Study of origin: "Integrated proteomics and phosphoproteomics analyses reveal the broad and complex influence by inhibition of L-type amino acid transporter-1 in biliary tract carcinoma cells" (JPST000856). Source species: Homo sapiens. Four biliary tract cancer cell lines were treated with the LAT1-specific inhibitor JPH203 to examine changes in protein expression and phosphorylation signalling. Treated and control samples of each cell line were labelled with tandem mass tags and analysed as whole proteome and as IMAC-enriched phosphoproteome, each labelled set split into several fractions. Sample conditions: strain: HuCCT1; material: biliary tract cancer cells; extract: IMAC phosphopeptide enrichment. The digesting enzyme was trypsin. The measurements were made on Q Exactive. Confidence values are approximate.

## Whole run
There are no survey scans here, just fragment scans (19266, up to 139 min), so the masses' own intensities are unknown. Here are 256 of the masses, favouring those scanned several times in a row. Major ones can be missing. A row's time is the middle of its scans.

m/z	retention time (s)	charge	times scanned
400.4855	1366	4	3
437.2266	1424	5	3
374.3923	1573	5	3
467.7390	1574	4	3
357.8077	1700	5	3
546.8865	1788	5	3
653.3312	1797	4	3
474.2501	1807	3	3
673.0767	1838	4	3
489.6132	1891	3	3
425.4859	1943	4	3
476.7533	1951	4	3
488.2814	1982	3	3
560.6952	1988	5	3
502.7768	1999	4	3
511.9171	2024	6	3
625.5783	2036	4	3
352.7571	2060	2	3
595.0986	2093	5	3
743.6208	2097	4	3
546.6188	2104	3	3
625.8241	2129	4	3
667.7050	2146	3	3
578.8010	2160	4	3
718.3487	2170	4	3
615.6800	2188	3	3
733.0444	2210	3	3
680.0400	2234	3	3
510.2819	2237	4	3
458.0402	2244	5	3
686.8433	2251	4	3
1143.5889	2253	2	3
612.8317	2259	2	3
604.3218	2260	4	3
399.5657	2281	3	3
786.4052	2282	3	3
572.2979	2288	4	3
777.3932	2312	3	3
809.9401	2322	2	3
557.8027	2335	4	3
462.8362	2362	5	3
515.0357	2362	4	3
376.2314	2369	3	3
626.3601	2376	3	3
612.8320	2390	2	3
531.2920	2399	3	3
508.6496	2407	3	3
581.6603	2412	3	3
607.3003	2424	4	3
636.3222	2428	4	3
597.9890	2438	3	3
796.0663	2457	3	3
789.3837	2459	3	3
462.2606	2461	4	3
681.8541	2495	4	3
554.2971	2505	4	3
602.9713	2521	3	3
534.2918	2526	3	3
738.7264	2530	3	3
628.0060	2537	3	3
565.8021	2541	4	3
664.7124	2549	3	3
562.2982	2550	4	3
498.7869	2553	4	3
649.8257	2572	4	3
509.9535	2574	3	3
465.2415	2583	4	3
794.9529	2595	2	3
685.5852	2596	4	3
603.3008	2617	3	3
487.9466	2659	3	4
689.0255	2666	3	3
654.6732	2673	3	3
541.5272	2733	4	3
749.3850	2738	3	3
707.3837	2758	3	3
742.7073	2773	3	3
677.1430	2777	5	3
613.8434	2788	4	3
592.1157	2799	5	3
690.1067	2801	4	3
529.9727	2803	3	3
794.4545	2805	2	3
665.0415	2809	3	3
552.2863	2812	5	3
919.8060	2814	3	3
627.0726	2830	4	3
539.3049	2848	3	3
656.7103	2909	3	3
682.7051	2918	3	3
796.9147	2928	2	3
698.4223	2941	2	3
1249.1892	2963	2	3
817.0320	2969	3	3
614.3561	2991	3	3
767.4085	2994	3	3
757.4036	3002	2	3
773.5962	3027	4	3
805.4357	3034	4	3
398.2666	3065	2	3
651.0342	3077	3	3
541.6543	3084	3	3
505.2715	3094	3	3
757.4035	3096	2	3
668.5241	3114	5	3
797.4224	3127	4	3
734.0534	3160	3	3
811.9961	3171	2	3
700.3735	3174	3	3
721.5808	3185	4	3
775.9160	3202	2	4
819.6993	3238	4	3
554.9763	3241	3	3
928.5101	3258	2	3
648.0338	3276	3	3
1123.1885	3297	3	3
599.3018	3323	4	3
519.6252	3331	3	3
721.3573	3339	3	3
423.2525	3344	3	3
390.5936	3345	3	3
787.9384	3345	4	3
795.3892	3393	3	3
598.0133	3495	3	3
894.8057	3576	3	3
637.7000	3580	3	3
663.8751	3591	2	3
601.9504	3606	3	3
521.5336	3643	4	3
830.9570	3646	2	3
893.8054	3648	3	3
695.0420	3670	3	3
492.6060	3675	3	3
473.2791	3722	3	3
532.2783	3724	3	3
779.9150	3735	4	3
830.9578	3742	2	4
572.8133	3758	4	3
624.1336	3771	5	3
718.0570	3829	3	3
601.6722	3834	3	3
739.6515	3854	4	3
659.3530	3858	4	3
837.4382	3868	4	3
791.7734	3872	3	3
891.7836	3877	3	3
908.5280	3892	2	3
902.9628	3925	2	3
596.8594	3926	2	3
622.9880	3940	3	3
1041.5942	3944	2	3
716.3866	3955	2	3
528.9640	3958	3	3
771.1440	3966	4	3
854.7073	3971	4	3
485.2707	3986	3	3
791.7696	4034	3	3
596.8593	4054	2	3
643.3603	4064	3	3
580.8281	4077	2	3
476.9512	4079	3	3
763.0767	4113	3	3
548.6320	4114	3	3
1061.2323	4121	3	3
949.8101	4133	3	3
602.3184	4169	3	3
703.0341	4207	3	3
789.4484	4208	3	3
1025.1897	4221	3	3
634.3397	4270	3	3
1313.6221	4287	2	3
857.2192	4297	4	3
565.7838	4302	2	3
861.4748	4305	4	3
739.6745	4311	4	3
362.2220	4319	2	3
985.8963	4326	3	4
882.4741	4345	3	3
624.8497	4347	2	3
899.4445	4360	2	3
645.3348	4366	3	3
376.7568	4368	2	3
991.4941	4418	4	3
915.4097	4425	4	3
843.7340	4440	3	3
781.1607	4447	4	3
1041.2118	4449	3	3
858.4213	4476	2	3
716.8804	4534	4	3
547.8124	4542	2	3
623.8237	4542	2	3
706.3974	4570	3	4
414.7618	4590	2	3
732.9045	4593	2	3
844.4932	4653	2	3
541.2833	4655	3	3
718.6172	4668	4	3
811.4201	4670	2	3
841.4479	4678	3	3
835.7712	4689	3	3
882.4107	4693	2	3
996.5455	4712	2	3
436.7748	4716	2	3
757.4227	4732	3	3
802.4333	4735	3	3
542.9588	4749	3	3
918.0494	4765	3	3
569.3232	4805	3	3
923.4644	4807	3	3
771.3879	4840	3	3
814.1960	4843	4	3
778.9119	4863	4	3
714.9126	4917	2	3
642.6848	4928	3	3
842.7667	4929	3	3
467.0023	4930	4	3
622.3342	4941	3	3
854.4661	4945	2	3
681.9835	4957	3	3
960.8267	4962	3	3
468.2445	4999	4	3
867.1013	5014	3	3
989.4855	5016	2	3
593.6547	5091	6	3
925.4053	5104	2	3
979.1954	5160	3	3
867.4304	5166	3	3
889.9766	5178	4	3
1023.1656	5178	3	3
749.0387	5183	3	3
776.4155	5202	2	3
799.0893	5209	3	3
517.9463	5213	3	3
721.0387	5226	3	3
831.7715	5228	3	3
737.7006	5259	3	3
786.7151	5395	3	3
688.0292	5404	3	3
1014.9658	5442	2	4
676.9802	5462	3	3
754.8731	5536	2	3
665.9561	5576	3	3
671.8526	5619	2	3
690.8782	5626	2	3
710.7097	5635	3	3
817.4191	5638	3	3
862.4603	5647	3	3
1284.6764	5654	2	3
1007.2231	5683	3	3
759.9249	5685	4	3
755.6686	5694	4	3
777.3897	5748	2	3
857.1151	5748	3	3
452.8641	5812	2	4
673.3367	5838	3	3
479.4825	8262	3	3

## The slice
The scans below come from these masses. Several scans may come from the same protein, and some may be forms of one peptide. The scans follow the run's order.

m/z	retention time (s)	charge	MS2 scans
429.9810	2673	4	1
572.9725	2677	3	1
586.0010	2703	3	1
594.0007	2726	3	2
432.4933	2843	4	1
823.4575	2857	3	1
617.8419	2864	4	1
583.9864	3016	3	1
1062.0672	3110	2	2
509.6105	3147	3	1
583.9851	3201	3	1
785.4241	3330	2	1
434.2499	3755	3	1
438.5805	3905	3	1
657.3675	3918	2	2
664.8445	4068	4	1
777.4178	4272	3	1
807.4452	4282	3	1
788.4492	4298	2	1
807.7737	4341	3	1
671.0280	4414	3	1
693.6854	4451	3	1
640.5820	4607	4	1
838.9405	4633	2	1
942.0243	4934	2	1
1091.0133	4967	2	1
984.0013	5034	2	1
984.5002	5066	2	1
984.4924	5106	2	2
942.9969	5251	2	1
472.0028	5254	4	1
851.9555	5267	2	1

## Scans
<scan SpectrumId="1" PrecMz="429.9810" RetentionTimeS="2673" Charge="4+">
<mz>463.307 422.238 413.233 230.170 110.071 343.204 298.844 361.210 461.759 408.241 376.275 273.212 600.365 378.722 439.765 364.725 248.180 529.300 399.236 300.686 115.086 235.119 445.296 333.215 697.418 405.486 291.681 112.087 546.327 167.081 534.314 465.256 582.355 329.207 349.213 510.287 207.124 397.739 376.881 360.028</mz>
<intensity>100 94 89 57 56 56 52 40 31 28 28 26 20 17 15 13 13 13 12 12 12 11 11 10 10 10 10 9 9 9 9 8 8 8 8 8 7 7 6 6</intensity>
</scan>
Likeliest peptide: [TMT6plex]-MPARAS[Phospho]PPHSK[TMT6plex] (almost certain)
Protein: Fibrosin-1-like protein (FBRSL1, Q9HCM7)
What each peak is:
376.275	y1
463.307	y2
600.365	y3
300.686	y3++
697.418	y4
349.213	y4++
397.739	y5++
361.210	b1
529.300	b3
343.204	b4++
378.722	b5++
445.296	y2-H2O
582.355	y3-H2O
291.681	y3-H2O++
413.233	b6-H3PO4++
461.759	b7-H3PO4++
510.287	b8-H3PO4++
333.215	a1
405.486	prec-H3PO4++++
207.124	int. PH-CO
235.119	int. PH
110.071	immonium H
112.087	immonium R-NH3
230.170	whole tag

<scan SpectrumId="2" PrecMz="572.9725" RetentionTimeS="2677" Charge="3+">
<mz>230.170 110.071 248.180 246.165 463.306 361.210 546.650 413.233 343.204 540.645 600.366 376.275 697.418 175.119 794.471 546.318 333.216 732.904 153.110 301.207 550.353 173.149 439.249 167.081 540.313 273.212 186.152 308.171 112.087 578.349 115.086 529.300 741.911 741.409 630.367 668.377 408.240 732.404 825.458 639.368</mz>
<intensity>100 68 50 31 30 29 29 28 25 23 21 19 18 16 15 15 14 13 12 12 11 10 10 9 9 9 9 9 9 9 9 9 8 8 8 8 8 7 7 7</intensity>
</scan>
The same neutral mass as scan 1, at another charge and at about the same time. The peaks in common include that scan's b1, b3, b4++, y1, y2, y3 and y4.
Likeliest peptide: [TMT6plex]-MPARAS[Phospho]PPHSK[TMT6plex] (almost certain)
Protein: Fibrosin-1-like protein (FBRSL1, Q9HCM7)
What each peak is:
376.275	y1
463.306	y2
600.366	y3
697.418	y4
794.471	y5
361.210	b1
529.300	b3
343.204	b4++
668.377	b4-NH3
825.458	b6-H3PO4
413.233	b6-H3PO4++
333.216	a1
540.313	prec-H3PO4+++
110.071	immonium H
112.087	immonium R-NH3
230.170	whole tag

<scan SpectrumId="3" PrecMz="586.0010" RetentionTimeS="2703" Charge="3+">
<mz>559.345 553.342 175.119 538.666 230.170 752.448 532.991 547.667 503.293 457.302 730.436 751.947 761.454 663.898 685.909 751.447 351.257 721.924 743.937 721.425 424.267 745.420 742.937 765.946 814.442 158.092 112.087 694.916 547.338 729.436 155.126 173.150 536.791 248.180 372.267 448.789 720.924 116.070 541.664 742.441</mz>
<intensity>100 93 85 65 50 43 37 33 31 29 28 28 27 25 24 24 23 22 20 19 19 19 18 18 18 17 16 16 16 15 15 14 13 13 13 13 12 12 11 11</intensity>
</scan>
Likeliest peptide: [TMT6plex]-K[TMT6plex]RTS[Phospho]IETNIR (highly likely); else [TMT6plex]-K[TMT6plex]RT[Phospho]SIETNIR (less likely)
Protein: POU domain, class 2, transcription factor 1 (POU2F1, P14859) (or a close relative)
What each peak is, assuming the first:
175.119	y1
503.293	y4
745.420	y6
372.267	b2++
158.092	y1-NH3
814.442	y7-H3PO4
457.302	b4-H3PO4++
685.909	b8-H3PO4++
742.441	b9-H3PO4++
553.342	prec-H3PO4+++
112.087	immonium R-NH3
230.170	whole tag
742.937	b9-H3PO4++ isotope

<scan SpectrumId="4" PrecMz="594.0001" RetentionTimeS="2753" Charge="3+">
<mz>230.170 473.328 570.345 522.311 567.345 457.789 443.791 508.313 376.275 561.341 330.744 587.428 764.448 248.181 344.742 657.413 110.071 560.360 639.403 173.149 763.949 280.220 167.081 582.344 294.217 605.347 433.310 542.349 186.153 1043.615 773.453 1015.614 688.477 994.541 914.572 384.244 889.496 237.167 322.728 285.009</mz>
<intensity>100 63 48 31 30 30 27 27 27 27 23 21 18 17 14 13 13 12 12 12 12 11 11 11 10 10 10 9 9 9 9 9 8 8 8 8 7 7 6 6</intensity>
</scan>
Likeliest peptide: [TMT6plex]-K[TMT6plex]TPEEPS[Phospho]PK[TMT6plex] (almost certain)
Protein: GDP-fucose transporter 1 (SLC35C1, Q96A29)
What each peak is:
376.275	y1
473.328	y2
237.167	y2++
587.428	b1
294.217	b1++
688.477	b2
344.742	b2++
914.572	b4
457.789	b4++
1043.615	b5
522.311	b5++
542.349	y3-H3PO4
639.403	y4-H3PO4
994.541	y7-H3PO4
605.347	b7-H3PO4++
1015.614	a5
561.341	prec-H3PO4+++
230.170	whole tag

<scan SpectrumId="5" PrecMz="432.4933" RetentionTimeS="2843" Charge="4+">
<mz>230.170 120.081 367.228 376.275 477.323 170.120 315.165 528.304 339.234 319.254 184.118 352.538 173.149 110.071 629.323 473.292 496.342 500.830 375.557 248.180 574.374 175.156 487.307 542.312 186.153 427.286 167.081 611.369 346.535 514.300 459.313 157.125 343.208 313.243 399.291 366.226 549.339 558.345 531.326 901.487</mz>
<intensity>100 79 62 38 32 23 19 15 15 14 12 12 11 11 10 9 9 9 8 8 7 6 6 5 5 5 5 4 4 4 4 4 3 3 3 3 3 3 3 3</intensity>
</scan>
Likeliest peptide: [TMT6plex]-HFDK[TMT6plex]S[Phospho]PTK[TMT6plex] (almost certain)
Protein: S phase cyclin A-associated protein in the endoplasmic reticulum (SCAPER, Q9BY12)
What each peak is:
376.275	y1
477.323	y2
574.374	y3
367.228	b1
184.118	b1++
514.300	b2
629.323	b3
315.165	b3++
459.313	y2-H2O
500.830	y5-H3PO4++
558.345	y6-H3PO4++
528.304	b5-H3PO4++
339.234	a1
473.292	int. DK[TMT6plex]
110.071	immonium H
120.081	immonium F
230.170	whole tag

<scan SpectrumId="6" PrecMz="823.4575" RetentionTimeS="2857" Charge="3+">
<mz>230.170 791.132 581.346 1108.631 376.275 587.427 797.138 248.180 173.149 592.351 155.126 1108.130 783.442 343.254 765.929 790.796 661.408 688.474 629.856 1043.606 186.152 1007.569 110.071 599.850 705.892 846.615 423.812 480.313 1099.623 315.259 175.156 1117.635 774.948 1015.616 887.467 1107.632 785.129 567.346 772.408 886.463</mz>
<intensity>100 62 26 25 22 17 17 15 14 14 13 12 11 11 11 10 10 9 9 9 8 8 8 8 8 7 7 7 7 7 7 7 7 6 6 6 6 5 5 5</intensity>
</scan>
Against scan 4, this peptide measures about 688.37 Da heavier. Shared peaks include scan 4's b1, b2, b5 and y1. Shifted by that mass, divided by the ion's charge: that scan's y2++ to 581.346 (y6++ here).
Likeliest peptide: [TMT6plex]-K[TMT6plex]TPEEPS[Phospho]PK[TMT6plex]DSEK[TMT6plex] (almost certain)
Protein: GDP-fucose transporter 1 (SLC35C1, Q96A29)
What each peak is:
376.275	y1
592.351	y3
581.346	y6++
587.427	b1
688.474	b2
1043.606	b5
1015.616	a5
790.796	prec-H3PO4+++
230.170	whole tag

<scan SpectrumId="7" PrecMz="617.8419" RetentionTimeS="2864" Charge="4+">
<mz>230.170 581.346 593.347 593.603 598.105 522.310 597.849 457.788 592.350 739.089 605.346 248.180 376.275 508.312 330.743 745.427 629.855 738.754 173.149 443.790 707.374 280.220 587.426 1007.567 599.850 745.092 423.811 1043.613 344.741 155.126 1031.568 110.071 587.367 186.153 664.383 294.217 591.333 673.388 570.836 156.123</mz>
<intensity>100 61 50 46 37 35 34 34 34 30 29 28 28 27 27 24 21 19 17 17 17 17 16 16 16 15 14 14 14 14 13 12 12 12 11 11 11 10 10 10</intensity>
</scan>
The same neutral mass as scan 6, at another charge and at about the same time. The peaks in common include scan 6's b1, b5, y1, y3 and y6++.
Likeliest peptide: [TMT6plex]-K[TMT6plex]TPEEPS[Phospho]PK[TMT6plex]DSEK[TMT6plex] (almost certain)
Protein: GDP-fucose transporter 1 (SLC35C1, Q96A29)
What each peak is:
376.275	y1
592.350	y3
707.374	y4
581.346	y6++
587.426	b1
294.217	b1++
344.741	b2++
457.788	b4++
1043.613	b5
522.310	b5++
570.836	b6++
664.383	y8-H3PO4++
605.346	b7-H3PO4++
593.347	prec-H3PO4++++
230.170	whole tag
593.603	prec-H3PO4++++ isotope

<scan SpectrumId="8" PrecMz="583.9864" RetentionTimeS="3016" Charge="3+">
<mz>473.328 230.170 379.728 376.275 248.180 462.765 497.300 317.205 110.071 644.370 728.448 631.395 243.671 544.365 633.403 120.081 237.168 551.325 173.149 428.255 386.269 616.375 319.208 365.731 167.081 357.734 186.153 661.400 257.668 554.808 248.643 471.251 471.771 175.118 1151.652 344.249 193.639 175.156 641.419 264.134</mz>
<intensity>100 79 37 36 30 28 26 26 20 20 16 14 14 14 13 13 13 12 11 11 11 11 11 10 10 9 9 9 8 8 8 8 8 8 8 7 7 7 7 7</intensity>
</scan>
Likeliest peptide: [TMT6plex]-RQFPPS[Phospho]PSAPK[TMT6plex] (almost certain)
Protein: Peroxisomal membrane protein PEX14 (PEX14, O75381)
What each peak is:
376.275	y1
473.328	y2
237.168	y2++
544.365	y3
631.395	y4
728.448	y5
386.269	b1
193.639	b1++
257.668	b2++
661.400	b3
379.728	b4++
428.255	b5++
497.300	b2-NH3
644.370	b3-NH3
462.765	b6-H3PO4++
554.808	b8-H3PO4++
633.403	a3
551.325	prec-H3PO4+++
120.081	immonium F
230.170	whole tag

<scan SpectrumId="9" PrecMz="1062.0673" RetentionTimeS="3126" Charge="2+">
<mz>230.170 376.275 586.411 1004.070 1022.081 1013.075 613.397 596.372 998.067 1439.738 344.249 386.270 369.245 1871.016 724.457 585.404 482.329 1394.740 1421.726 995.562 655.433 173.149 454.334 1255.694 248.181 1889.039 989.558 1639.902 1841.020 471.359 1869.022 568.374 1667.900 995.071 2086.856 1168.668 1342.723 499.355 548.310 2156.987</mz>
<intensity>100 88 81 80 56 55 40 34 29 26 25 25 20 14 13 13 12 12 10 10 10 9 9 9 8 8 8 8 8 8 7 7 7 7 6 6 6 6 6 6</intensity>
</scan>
Likeliest peptide: [TMT6plex]-RINPPSSGGTSSS[Phospho]PIK[TMT6plex] (more likely than not)
Protein: POU domain, class 2, transcription factor 1 (POU2F1, P14859), if the peptide is right
What each peak is:
376.275	y1
586.411	y3
386.270	b1
499.355	b2
613.397	b3
548.310	b9++
655.433	y4-H3PO4
482.329	b2-NH3
596.372	b3-NH3
1439.738	b13-H3PO4
471.359	a2
585.404	a3
1013.075	prec-H3PO4++
230.170	whole tag

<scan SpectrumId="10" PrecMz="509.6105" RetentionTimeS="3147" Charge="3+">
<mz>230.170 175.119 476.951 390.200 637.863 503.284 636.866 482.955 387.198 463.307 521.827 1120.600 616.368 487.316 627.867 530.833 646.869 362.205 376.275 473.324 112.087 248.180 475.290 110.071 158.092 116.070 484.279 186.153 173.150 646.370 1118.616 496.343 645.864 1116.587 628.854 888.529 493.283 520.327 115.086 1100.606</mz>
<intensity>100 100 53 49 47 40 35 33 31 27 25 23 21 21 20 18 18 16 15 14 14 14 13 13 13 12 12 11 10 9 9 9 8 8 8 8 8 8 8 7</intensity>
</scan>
Likeliest peptide: [TMT6plex]-C[Carbamidomethyl]LIK[TMT6plex]S[Phospho]PDR (almost certain)
Protein: Nuclear pore complex protein Nup98-Nup96 (NUP98, P52948)
What each peak is:
175.119	y1
387.198	y3
390.200	b1
503.284	b2
616.368	b3
487.316	b4++
158.092	y1-NH3
1120.600	y7-NH3
520.327	y7-H3PO4++
521.827	b5-H3PO4++
627.867	b7-H3PO4++
362.205	a1
475.290	a2
476.951	prec-H3PO4+++
112.087	immonium R-NH3
230.170	whole tag

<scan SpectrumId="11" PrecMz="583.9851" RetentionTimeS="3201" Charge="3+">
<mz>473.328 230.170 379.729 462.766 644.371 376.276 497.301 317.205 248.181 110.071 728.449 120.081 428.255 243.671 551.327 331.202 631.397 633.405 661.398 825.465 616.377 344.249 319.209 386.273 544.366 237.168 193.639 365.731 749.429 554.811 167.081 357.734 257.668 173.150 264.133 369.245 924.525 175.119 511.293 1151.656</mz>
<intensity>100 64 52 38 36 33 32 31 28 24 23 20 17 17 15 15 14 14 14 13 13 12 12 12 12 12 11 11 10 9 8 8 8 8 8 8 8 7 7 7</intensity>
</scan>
The same precursor as scan 8, but 3 min later. Shared peaks include scan 8's b4++, b5++, y1, y2, y2++, y3, y4 and y5.
Likeliest peptide: [TMT6plex]-RQFPPS[Phospho]PSAPK[TMT6plex] (almost certain)
Protein: Peroxisomal membrane protein PEX14 (PEX14, O75381)
What each peak is:
376.276	y1
473.328	y2
237.168	y2++
544.366	y3
631.397	y4
728.449	y5
386.273	b1
193.639	b1++
257.668	b2++
661.398	b3
331.202	b3++
379.729	b4++
428.255	b5++
497.301	b2-NH3
644.371	b3-NH3
924.525	b6-H3PO4
462.766	b6-H3PO4++
511.293	b7-H3PO4++
554.811	b8-H3PO4++
633.405	a3
551.327	prec-H3PO4+++
120.081	immonium F
230.170	whole tag

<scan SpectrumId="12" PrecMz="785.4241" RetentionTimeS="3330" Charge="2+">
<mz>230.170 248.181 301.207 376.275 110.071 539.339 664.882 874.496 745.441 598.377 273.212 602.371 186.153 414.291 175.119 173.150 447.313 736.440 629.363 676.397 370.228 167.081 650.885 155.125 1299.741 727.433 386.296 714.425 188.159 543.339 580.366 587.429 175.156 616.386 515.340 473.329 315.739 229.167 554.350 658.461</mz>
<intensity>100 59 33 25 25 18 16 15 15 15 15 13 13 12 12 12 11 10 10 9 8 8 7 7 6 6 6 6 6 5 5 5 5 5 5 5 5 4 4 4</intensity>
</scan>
Likeliest peptide: [TMT6plex]-ALTT[Phospho]PTHYK[TMT6plex] (highly likely)
Protein: Nuclear pore complex protein Nup98-Nup96 (NUP98, P52948)
What each peak is:
376.275	y1
539.339	y2
676.397	y3
874.496	y5
301.207	b1
414.291	b2
515.340	b3
598.377	b4-H3PO4
273.212	a1
386.296	a2
736.440	prec-H3PO4++
110.071	immonium H
230.170	whole tag

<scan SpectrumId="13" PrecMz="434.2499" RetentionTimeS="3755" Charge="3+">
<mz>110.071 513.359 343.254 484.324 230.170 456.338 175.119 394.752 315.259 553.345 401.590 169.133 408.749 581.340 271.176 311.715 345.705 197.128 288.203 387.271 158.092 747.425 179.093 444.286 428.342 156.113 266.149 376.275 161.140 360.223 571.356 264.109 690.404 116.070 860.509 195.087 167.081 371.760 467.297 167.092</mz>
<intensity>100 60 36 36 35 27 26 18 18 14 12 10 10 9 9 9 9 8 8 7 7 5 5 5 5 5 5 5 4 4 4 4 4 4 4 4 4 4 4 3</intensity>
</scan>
Likeliest peptide: [TMT6plex]-LLGHS[Phospho]PVLR (almost certain)
Protein: M-phase inducer phosphatase 2 (CDC25B, P30305)
What each peak is:
175.119	y1
288.203	y2
387.271	y3
484.324	y4
343.254	b1
456.338	b2
513.359	b3
158.092	y1-NH3
271.176	y2-NH3
467.297	y4-NH3
553.345	y5-H3PO4
690.404	y6-H3PO4
345.705	y6-H3PO4++
747.425	y7-H3PO4
860.509	y8-H3PO4
360.223	b5-H3PO4++
408.749	b6-H3PO4++
315.259	a1
428.342	a2
401.590	prec-H3PO4+++
167.092	int. GH-CO
169.133	int. PV-CO
195.087	int. GH
197.128	int. PV
110.071	immonium H
230.170	whole tag

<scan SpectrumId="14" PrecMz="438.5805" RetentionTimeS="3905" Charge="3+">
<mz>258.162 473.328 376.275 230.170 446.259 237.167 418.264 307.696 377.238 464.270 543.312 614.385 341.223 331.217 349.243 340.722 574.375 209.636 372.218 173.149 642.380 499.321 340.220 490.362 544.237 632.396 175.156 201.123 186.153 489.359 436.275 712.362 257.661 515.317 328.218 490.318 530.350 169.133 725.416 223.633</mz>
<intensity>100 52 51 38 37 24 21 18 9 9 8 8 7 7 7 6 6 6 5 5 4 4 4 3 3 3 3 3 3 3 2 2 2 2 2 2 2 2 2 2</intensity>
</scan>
Likeliest peptide: [TMT6plex]-FS[Phospho]PVTPK[TMT6plex] (almost certain)
Protein: Zyxin (ZYX, Q15942)
What each peak is:
376.275	y1
473.328	y2
237.167	y2++
574.375	y3
377.238	b1
544.237	b2
328.218	y4-H2O++
446.259	b2-H3PO4
543.312	b3-H3PO4
642.380	b4-H3PO4
349.243	a1
201.123	int. VT
230.170	whole tag

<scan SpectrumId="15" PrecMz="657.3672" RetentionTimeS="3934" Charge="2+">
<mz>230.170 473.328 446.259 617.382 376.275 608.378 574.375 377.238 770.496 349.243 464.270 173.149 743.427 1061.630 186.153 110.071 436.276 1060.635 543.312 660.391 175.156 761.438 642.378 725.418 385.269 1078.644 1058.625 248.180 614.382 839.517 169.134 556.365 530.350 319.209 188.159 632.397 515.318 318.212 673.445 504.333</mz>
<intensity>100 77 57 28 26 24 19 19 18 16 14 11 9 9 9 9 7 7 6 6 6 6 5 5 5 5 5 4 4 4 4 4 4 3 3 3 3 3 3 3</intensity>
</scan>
The same neutral mass as scan 14, in a different charge state and at about the same time. The peaks in common include scan 14's b1, y1, y2 and y3.
Likeliest peptide: [TMT6plex]-FS[Phospho]PVTPK[TMT6plex] (almost certain)
Protein: Zyxin (ZYX, Q15942)
What each peak is:
376.275	y1
473.328	y2
574.375	y3
673.445	y4
770.496	y5
377.238	b1
556.365	y3-H2O
839.517	y6-H3PO4
446.259	b2-H3PO4
543.312	b3-H3PO4
642.378	b4-H3PO4
743.427	b5-H3PO4
349.243	a1
608.378	prec-H3PO4++
230.170	whole tag

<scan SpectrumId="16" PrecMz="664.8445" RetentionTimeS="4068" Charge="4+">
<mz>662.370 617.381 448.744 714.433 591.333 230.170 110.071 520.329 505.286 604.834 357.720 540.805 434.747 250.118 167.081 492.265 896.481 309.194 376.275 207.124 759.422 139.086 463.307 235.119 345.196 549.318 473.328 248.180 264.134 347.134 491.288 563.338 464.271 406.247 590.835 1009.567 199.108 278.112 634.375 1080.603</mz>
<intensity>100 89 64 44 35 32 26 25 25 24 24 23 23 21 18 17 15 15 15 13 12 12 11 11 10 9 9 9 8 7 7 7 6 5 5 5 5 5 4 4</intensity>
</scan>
Likeliest peptide: [TMT6plex]-DFVAPHLAQPTGSQS[Phospho]PPPGSK[TMT6plex] (more likely than not); else [TMT6plex]-DFVAPHLAQPTGS[Phospho]QSPPPGSK[TMT6plex] (less likely); else [TMT6plex]-DFVAPHLAQPT[Phospho]GSQSPPPGSK[TMT6plex] (less likely)
Protein: FAST kinase domain-containing protein 4 (TBRG4, Q969Z0)
What each peak is, assuming the first:
376.275	y1
463.307	y2
520.329	y3
617.381	y4
309.194	y4++
714.433	y5
357.720	y5++
406.247	y6++
345.196	b1
492.265	b2
591.333	b3
662.370	b4
759.422	b5
896.481	b6
448.744	b6++
1009.567	b7
505.286	b7++
1080.603	b8
540.805	b8++
604.834	b9++
464.271	a2
563.338	a3
634.375	a4
199.108	int. PT
207.124	int. PH-CO
235.119	int. PH
110.071	immonium H
230.170	whole tag

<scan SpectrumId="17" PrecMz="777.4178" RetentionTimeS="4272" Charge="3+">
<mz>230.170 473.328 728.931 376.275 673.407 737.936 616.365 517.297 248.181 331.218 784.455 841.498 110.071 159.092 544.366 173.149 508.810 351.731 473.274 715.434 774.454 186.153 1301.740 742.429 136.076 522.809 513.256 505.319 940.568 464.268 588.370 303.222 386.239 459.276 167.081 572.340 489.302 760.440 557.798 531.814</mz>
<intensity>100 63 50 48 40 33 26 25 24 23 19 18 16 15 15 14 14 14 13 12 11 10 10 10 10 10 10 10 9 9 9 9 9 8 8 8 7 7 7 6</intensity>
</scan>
Likeliest peptide: [TMT6plex]-K[TMT6plex]DS[Phospho]SSVVEWTQAPK[TMT6plex] with an M+1 precursor (about even); else [TMT6plex]-K[TMT6plex]DSSS[Phospho]VVEWTQAPK[TMT6plex] with an M+1 precursor (less likely); else [TMT6plex]-K[TMT6plex]DSS[Phospho]SVVEWTQAPK[TMT6plex] with an M+1 precursor (less likely)
Protein: TBC1 domain family member 15 (TBC1D15, Q8TC07), if the peptide is right
What each peak is, assuming the first:
376.275	y1
473.328	y2
544.366	y3
351.731	b2++
386.239	b3-H3PO4++
473.274	b5-H3PO4++
513.256	b5-H2O++
522.809	b6-H3PO4++
572.340	b7-H3PO4++
159.092	immonium W
230.170	whole tag

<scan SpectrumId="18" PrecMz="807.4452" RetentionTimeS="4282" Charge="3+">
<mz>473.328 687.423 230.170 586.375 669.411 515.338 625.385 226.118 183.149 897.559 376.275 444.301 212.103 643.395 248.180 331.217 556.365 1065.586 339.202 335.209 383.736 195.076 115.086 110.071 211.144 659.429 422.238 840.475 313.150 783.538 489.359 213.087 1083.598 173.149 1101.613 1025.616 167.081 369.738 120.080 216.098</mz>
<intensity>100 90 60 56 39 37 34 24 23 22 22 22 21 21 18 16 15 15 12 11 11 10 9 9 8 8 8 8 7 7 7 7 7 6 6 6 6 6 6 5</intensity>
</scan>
Likeliest peptide: [TMT6plex]-TIAATPIQTLPQSQST[Phospho]PK[TMT6plex] (highly likely)
Protein: POU domain, class 2, transcription factor 1 (POU2F1, P14859)
What each peak is:
376.275	y1
473.328	y2
331.217	b1
444.301	b2
515.338	b3
586.375	b4
687.423	b5
897.559	b7
1025.616	b8
556.365	y3-H3PO4
643.395	y4-H3PO4
1083.598	y8-H3PO4
669.411	b5-H2O
659.429	a5
183.149	int. PI-CO
211.144	int. PI
216.098	int. QS
226.118	int. PQ
313.150	int. PQS
339.202	int. PIQ
230.170	whole tag

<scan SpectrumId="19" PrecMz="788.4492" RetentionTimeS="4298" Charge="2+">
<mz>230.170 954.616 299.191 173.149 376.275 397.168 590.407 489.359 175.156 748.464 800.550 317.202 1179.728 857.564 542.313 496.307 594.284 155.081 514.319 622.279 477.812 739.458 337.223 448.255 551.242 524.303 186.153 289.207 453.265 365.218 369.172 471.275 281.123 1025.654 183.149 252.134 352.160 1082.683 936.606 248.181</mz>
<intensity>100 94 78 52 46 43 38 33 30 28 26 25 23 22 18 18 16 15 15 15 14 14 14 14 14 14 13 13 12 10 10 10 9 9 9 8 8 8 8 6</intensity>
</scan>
Likeliest peptide: [TMT6plex]-S[Phospho]PGAPGPLTLK[TMT6plex] (almost certain)
Protein: Zyxin (ZYX, Q15942)
What each peak is:
376.275	y1
489.359	y2
590.407	y3
800.550	y5
857.564	y6
954.616	y7
477.812	y7++
1025.654	y8
1082.683	y9
1179.728	y10
397.168	b1
551.242	b3
622.279	b4
936.606	y7-H2O
453.265	b3-H3PO4
524.303	b4-H3PO4
369.172	a1
594.284	a4
739.458	prec-H3PO4++
155.081	int. PG
252.134	int. PGP
365.218	int. PGPL
230.170	whole tag

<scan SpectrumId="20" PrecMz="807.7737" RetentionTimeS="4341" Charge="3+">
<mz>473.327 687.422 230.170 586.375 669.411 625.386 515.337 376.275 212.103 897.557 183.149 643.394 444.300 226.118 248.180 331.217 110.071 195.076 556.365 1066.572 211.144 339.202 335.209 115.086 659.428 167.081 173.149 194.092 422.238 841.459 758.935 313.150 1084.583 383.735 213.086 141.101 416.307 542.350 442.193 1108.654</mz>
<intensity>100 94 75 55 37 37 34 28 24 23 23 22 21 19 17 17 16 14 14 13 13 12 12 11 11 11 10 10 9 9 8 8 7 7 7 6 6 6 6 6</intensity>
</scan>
Likeliest peptide: [TMT6plex]-TIAATPIQTLPQSQST[Phospho]PK[TMT6plex] with an M+1 precursor (highly likely)
Protein: POU domain, class 2, transcription factor 1 (POU2F1, P14859)
What each peak is:
376.275	y1
473.327	y2
331.217	b1
444.300	b2
515.337	b3
586.375	b4
687.422	b5
897.557	b7
556.365	y3-H3PO4
643.394	y4-H3PO4
669.411	b5-H2O
1108.654	b9-H2O
416.307	a2
659.428	a5
183.149	int. PI-CO
211.144	int. PI
226.118	int. PQ
313.150	int. PQS
339.202	int. PIQ
230.170	whole tag

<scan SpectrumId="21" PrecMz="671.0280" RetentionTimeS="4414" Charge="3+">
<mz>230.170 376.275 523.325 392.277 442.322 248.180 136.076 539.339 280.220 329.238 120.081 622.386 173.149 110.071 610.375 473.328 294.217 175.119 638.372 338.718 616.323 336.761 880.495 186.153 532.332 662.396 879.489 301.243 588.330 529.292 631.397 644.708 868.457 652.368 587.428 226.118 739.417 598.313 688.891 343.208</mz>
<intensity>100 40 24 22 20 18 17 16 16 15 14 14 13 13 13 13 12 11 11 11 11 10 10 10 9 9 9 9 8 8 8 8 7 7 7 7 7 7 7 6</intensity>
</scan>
Likeliest peptide: [TMT6plex]-K[TMT6plex]LT[Phospho]FDEEAYK[TMT6plex] (almost certain)
Protein: Protein HTATIP2 (HTATIP2, Q9BUP3)
What each peak is:
376.275	y1
539.339	y2
610.375	y3
739.417	y4
868.457	y5
587.428	b1
294.217	b1++
392.277	b3-H3PO4++
523.325	b5-H3PO4++
652.368	b7-H3PO4++
638.372	prec-H3PO4+++
120.081	immonium F
136.076	immonium Y
230.170	whole tag

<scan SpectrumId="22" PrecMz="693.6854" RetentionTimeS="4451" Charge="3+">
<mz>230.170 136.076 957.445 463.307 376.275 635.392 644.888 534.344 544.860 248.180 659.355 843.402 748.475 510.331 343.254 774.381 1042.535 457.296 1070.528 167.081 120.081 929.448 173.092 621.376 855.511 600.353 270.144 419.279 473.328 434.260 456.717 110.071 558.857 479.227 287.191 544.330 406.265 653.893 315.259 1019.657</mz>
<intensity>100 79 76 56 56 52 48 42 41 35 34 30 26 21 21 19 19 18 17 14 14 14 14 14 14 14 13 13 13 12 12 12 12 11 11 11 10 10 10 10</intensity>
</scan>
Likeliest peptide: [TMT6plex]-INSDDS[Phospho]NLYLTASK[TMT6plex] (almost certain)
Protein: Ras-related protein Rab-34 (RAB34, Q9BZG1)
What each peak is:
376.275	y1
463.307	y2
534.344	y3
635.392	y4
748.475	y5
343.254	b1
457.296	b2
544.330	b3
659.355	b4
774.381	b5
843.402	b6-H3PO4
957.445	b7-H3PO4
1070.528	b8-H3PO4
315.259	a1
173.092	int. TA
136.076	immonium Y
230.170	whole tag

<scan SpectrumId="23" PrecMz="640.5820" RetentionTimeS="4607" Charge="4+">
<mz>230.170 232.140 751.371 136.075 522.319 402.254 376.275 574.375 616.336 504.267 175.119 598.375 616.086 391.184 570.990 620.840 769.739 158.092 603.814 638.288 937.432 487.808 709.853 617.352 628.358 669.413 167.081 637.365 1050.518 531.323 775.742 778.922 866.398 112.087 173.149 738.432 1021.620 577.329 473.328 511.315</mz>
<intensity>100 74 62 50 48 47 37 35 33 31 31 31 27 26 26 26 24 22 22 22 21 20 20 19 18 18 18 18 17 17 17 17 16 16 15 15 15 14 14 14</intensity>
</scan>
Likeliest peptide: [TMT6plex]-C[Carbamidomethyl]LIK[TMT6plex]S[Phospho]PDRLADINYEGR with an M+1 precursor (almost certain)
Protein: Nuclear pore complex protein Nup98-Nup96 (NUP98, P52948)
What each peak is:
175.119	y1
232.140	y2
638.288	y5
751.371	y6
866.398	y7
937.432	y8
1050.518	y9
603.814	y10++
709.853	y12++
158.092	y1-NH3
112.087	immonium R-NH3
136.075	immonium Y
230.170	whole tag

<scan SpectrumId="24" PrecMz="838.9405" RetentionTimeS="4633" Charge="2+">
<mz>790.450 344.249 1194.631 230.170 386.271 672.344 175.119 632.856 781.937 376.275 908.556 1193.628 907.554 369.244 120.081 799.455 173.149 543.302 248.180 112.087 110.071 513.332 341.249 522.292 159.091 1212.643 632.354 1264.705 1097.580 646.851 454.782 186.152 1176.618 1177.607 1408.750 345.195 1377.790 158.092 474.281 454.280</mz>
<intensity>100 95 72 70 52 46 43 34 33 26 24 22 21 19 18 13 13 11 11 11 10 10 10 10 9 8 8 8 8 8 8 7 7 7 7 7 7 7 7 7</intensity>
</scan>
Likeliest peptide: [TMT6plex]-RPPVLDES[Phospho]WIR (almost certain)
Protein: Isoform 8 of SUN domain-containing protein 1 (SUN1, O94901-9) (or a close relative)
What each peak is:
175.119	y1
474.281	y3
386.271	b1
907.554	b6
454.280	b6++
158.092	y1-NH3
543.302	y4-H3PO4
672.344	y5-H3PO4
1193.628	y10-H3PO4
522.292	int. PPVLD
112.087	immonium R-NH3
159.091	immonium W
230.170	whole tag
454.782	b6++ isotope

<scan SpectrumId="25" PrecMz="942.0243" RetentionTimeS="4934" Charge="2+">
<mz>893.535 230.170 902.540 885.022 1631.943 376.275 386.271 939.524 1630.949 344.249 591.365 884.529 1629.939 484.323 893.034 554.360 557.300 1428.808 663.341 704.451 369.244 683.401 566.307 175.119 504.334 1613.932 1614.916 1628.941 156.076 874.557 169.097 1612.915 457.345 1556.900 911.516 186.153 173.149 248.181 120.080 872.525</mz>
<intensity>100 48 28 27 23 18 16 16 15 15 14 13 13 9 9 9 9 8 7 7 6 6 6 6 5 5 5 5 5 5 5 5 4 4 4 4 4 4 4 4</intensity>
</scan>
Likeliest peptide: [TMT6plex]-RVS[Phospho]EVEAVLSQK[TMT6plex] (almost certain)
Protein: Citron Rho-interacting kinase (CIT, O14578)
What each peak is:
376.275	y1
504.334	y2
591.365	y3
704.451	y4
874.557	y6
386.271	b1
554.360	b3-H3PO4
683.401	b4-H3PO4
911.516	b6-H3PO4
457.345	a2
893.034	prec-H3PO4++
230.170	whole tag

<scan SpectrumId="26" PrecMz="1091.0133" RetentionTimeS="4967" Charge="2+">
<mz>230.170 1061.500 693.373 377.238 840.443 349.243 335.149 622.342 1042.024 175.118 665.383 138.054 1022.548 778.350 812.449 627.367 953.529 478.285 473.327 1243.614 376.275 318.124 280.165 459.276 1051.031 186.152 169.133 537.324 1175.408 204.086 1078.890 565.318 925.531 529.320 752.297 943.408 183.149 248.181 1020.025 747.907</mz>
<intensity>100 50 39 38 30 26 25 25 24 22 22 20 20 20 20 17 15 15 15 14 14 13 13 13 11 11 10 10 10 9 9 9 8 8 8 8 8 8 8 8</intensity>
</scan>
Likeliest peptide: [TMT6plex]-FTSGAFLS[Phospho]PSVSVQEC[Carbamidomethyl]R (almost certain)
Protein: Nuclear pore complex protein Nup98-Nup96 (NUP98, P52948)
What each peak is:
175.118	y1
335.149	y2
778.350	y6
1061.500	y9
377.238	b1
478.285	b2
565.318	b3
622.342	b4
693.373	b5
840.443	b6
953.529	b7
318.124	y2-NH3
1243.614	y11-H3PO4
1022.548	b8-H3PO4
349.243	a1
537.324	a3
665.383	a5
812.449	a6
925.531	a7
1042.024	prec-H3PO4++
230.170	whole tag

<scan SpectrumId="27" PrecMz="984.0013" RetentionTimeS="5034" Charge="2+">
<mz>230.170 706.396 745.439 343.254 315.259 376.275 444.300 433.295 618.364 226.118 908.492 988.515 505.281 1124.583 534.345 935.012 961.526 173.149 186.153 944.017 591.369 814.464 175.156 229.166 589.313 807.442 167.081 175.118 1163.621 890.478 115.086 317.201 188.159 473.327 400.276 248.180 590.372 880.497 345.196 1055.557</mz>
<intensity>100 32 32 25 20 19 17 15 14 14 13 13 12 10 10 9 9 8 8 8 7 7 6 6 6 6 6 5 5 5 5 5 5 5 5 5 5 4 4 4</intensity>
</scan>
Likeliest peptide: [TMT6plex]-LTFDTTFS[Phospho]PNTGK[TMT6plex] (almost certain)
Protein: Non-selective voltage-gated ion channel VDAC2 (VDAC2, P45880)
What each peak is:
376.275	y1
433.295	y2
534.345	y3
745.439	y5
343.254	b1
444.300	b2
591.369	b3
706.396	b4
807.442	b5
908.492	b6
1055.557	b7
814.464	y6-H3PO4
961.526	y7-H3PO4
1163.621	y9-H3PO4
890.478	b6-H2O
1124.583	b8-H3PO4
315.259	a1
880.497	a6
935.012	prec-H3PO4++
230.170	whole tag

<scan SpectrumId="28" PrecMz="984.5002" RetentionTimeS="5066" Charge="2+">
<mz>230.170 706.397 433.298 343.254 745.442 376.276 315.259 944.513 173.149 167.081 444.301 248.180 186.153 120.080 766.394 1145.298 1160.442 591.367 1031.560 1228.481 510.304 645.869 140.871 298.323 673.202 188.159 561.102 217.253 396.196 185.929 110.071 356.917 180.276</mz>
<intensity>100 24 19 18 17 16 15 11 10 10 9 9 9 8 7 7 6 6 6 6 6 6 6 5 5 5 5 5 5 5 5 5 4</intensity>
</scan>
Likeliest peptide: [TMT6plex]-LTFDTTFS[Phospho]PNTGK[TMT6plex] with an M+1 precursor (about even); else [TMT6plex]-LTFDT[Phospho]TFSPNTGK[TMT6plex] with an M+1 precursor (less likely); else [TMT6plex]-LTFDTT[Phospho]FSPNTGK[TMT6plex] with an M+1 precursor (less likely)
Protein: Non-selective voltage-gated ion channel VDAC2 (VDAC2, P45880)
What each peak is, assuming the first:
376.276	y1
433.298	y2
745.442	y5
343.254	b1
444.301	b2
591.367	b3
706.397	b4
315.259	a1
120.080	immonium F
230.170	whole tag

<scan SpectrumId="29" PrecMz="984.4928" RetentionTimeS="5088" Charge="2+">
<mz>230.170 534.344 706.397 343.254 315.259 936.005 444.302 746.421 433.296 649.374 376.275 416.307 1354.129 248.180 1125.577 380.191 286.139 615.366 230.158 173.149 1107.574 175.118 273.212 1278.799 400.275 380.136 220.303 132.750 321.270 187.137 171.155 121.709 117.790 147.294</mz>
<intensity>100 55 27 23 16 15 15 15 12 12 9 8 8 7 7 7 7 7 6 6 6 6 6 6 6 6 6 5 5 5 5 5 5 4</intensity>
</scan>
Relative to scan 27, the neutral mass is about 0.98 Da heavier. Shared peaks include that scan's b1, b2, b4, y1, y2 and y3. Shifted by that mass: that scan's y5 to 746.421.
Likeliest peptide: [TMT6plex]-LTFDT[Phospho]TFSPN[Deamidated]TGK[TMT6plex] (more likely than not)
Protein: Non-selective voltage-gated ion channel VDAC2 (VDAC2, P45880), if the peptide is right
What each peak is:
376.275	y1
433.296	y2
534.344	y3
649.374	y4
746.421	y5
343.254	b1
444.302	b2
706.397	b4
315.259	a1
416.307	a2
230.170	whole tag

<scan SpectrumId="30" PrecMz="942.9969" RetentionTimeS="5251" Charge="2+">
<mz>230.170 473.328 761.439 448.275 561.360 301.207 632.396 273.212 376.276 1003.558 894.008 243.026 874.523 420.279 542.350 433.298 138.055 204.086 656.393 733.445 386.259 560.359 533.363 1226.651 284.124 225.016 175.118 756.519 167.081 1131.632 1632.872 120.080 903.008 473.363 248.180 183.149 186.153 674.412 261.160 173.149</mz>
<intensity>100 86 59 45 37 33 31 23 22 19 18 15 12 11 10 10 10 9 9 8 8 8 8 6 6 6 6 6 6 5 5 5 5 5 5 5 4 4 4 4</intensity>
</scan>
Likeliest peptide: [TMT6plex]-AFLAELEQNS[Phospho]PK[TMT6plex] (almost certain)
Protein: Microtubule-actin cross-linking factor 1, isoforms 1/2/3/4/5 (MACF1, Q9UPN3)
What each peak is:
376.276	y1
473.328	y2
301.207	b1
448.275	b2
561.360	b3
632.396	b4
761.439	b5
874.523	b6
1003.558	b7
1131.632	b8
542.350	y3-H3PO4
656.393	y4-H3PO4
1226.651	y9-H3PO4
273.212	a1
420.279	a2
533.363	a3
733.445	a5
894.008	prec-H3PO4++
261.160	int. FL
120.080	immonium F
230.170	whole tag

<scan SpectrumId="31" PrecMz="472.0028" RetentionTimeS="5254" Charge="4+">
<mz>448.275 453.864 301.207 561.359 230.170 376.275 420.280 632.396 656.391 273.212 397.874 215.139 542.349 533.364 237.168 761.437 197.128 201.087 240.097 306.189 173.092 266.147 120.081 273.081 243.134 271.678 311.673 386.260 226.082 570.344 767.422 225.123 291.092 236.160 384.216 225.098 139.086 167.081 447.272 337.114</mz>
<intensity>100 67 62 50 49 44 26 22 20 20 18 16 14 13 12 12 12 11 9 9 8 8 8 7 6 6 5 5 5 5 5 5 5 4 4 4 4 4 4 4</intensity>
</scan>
The same neutral mass as scan 30, at another charge and at about the same time. The peaks in common include scan 30's b1, b2, b3, b4, b5 and y1.
Likeliest peptide: [TMT6plex]-AFLAELEQNS[Phospho]PK[TMT6plex] (almost certain)
Protein: Microtubule-actin cross-linking factor 1, isoforms 1/2/3/4/5 (MACF1, Q9UPN3)
What each peak is:
376.275	y1
237.168	y2++
301.207	b1
448.275	b2
561.359	b3
632.396	b4
761.437	b5
542.349	y3-H3PO4
271.678	y3-H3PO4++
656.391	y4-H3PO4
273.212	a1
420.280	a2
533.364	a3
173.092	int. AE-CO
201.087	int. AE
215.139	int. EL-CO
225.123	int. EL-H2O
243.134	int. EL
120.081	immonium F
230.170	whole tag

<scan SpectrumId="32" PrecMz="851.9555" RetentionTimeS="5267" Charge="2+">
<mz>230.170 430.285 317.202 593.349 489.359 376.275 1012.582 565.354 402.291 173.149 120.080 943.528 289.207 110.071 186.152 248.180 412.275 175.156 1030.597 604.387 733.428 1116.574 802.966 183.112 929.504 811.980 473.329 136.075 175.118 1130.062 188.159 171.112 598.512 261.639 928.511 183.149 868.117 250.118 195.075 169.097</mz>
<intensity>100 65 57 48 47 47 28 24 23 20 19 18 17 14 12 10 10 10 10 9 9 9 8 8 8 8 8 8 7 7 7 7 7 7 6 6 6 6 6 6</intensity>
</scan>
Likeliest peptide: [TMT6plex]-SLYPS[Phospho]LEDLK[TMT6plex] (almost certain)
Protein: Syntenin-1 (SDCBP, O00560) (or a close relative)
What each peak is:
376.275	y1
489.359	y2
604.387	y3
733.428	y4
317.202	b1
430.285	b2
593.349	b3
1012.582	y7-H3PO4
412.275	b2-H2O
1116.574	b8-H3PO4
289.207	a1
402.291	a2
565.354	a3
802.966	prec-H3PO4++
136.075	immonium Y
230.170	whole tag

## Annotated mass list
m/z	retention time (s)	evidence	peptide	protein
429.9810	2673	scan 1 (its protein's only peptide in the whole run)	[TMT6plex]-MPARAS[Phospho]PPHSK[TMT6plex]	FBRSL1 (rests on one peptide)
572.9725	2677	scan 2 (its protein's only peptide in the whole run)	[TMT6plex]-MPARAS[Phospho]PPHSK[TMT6plex]	FBRSL1 (rests on one peptide)
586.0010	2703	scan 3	[TMT6plex]-K[TMT6plex]RTS[Phospho]IETNIR (site uncertain)	POU2F1 (or a close relative)
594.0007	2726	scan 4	[TMT6plex]-K[TMT6plex]TPEEPS[Phospho]PK[TMT6plex]	SLC35C1
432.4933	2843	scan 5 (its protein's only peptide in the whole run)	[TMT6plex]-HFDK[TMT6plex]S[Phospho]PTK[TMT6plex]	SCAPER (rests on one peptide)
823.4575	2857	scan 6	[TMT6plex]-K[TMT6plex]TPEEPS[Phospho]PK[TMT6plex]DSEK[TMT6plex]	SLC35C1
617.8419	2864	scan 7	[TMT6plex]-K[TMT6plex]TPEEPS[Phospho]PK[TMT6plex]DSEK[TMT6plex]	SLC35C1
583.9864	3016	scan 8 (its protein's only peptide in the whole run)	[TMT6plex]-RQFPPS[Phospho]PSAPK[TMT6plex]	PEX14 (rests on one peptide)
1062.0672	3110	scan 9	[TMT6plex]-RINPPSSGGTSSS[Phospho]PIK[TMT6plex] (uncertain)	POU2F1, if the peptide is right
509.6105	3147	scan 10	[TMT6plex]-C[Carbamidomethyl]LIK[TMT6plex]S[Phospho]PDR	NUP98
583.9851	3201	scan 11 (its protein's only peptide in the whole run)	[TMT6plex]-RQFPPS[Phospho]PSAPK[TMT6plex]	PEX14 (rests on one peptide)
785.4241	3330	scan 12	[TMT6plex]-ALTT[Phospho]PTHYK[TMT6plex]	NUP98
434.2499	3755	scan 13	[TMT6plex]-LLGHS[Phospho]PVLR	CDC25B
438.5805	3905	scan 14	[TMT6plex]-FS[Phospho]PVTPK[TMT6plex]	ZYX
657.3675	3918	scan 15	[TMT6plex]-FS[Phospho]PVTPK[TMT6plex]	ZYX
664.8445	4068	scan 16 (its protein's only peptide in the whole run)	[TMT6plex]-DFVAPHLAQPTGSQS[Phospho]PPPGSK[TMT6plex] (site uncertain)	TBRG4 (rests on one peptide)
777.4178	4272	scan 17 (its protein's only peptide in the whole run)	[TMT6plex]-K[TMT6plex]DS[Phospho]SSVVEWTQAPK[TMT6plex] with an M+1 precursor (uncertain)	TBC1D15, if the peptide is right (rests on one peptide)
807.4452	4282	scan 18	[TMT6plex]-TIAATPIQTLPQSQST[Phospho]PK[TMT6plex]	POU2F1
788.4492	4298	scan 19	[TMT6plex]-S[Phospho]PGAPGPLTLK[TMT6plex]	ZYX
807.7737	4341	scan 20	[TMT6plex]-TIAATPIQTLPQSQST[Phospho]PK[TMT6plex] with an M+1 precursor	POU2F1
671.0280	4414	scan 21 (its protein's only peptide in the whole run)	[TMT6plex]-K[TMT6plex]LT[Phospho]FDEEAYK[TMT6plex]	HTATIP2 (rests on one peptide)
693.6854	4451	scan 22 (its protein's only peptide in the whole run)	[TMT6plex]-INSDDS[Phospho]NLYLTASK[TMT6plex]	RAB34 (rests on one peptide)
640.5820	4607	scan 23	[TMT6plex]-C[Carbamidomethyl]LIK[TMT6plex]S[Phospho]PDRLADINYEGR with an M+1 precursor	NUP98
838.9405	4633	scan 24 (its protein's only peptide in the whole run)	[TMT6plex]-RPPVLDES[Phospho]WIR	SUN1 (or a close relative) (rests on one peptide)
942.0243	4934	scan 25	[TMT6plex]-RVS[Phospho]EVEAVLSQK[TMT6plex]	CIT
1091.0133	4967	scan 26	[TMT6plex]-FTSGAFLS[Phospho]PSVSVQEC[Carbamidomethyl]R	NUP98
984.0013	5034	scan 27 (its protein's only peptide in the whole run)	[TMT6plex]-LTFDTTFS[Phospho]PNTGK[TMT6plex]	VDAC2 (rests on one peptide)
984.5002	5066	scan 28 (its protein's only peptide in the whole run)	[TMT6plex]-LTFDTTFS[Phospho]PNTGK[TMT6plex] with an M+1 precursor (site uncertain)	VDAC2 (rests on one peptide)
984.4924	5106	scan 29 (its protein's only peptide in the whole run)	[TMT6plex]-LTFDT[Phospho]TFSPN[Deamidated]TGK[TMT6plex] (uncertain)	VDAC2, if the peptide is right (rests on one peptide)
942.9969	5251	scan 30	[TMT6plex]-AFLAELEQNS[Phospho]PK[TMT6plex]	MACF1
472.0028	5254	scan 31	[TMT6plex]-AFLAELEQNS[Phospho]PK[TMT6plex]	MACF1
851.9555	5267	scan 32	[TMT6plex]-SLYPS[Phospho]LEDLK[TMT6plex]	SDCBP (or a close relative)

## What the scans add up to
- Scans 3, 18 and 20: 2 peptides of POU domain, class 2, transcription factor 1 (POU2F1, P14859). These scans cover residues 255-272 and 382-391 of its 743 residues. 1 of the peptides could also come from a close relative. Scan 9 may belong here too.
- Scans 4, 6 and 7: 2 peptides of GDP-fucose transporter 1 (SLC35C1, Q96A29). These scans cover residues 347-359 of its 364 residues.
- Scans 10, 12, 23 and 26: 4 peptides of Nuclear pore complex protein Nup98-Nup96 (NUP98, P52948). These scans cover residues 543-551, 835-851 and 1053-1069 of its 1817 residues.
- Scans 14, 15 and 19: 2 peptides of Zyxin (ZYX, Q15942). These scans cover residues 266-272 and 344-354 of its 572 residues.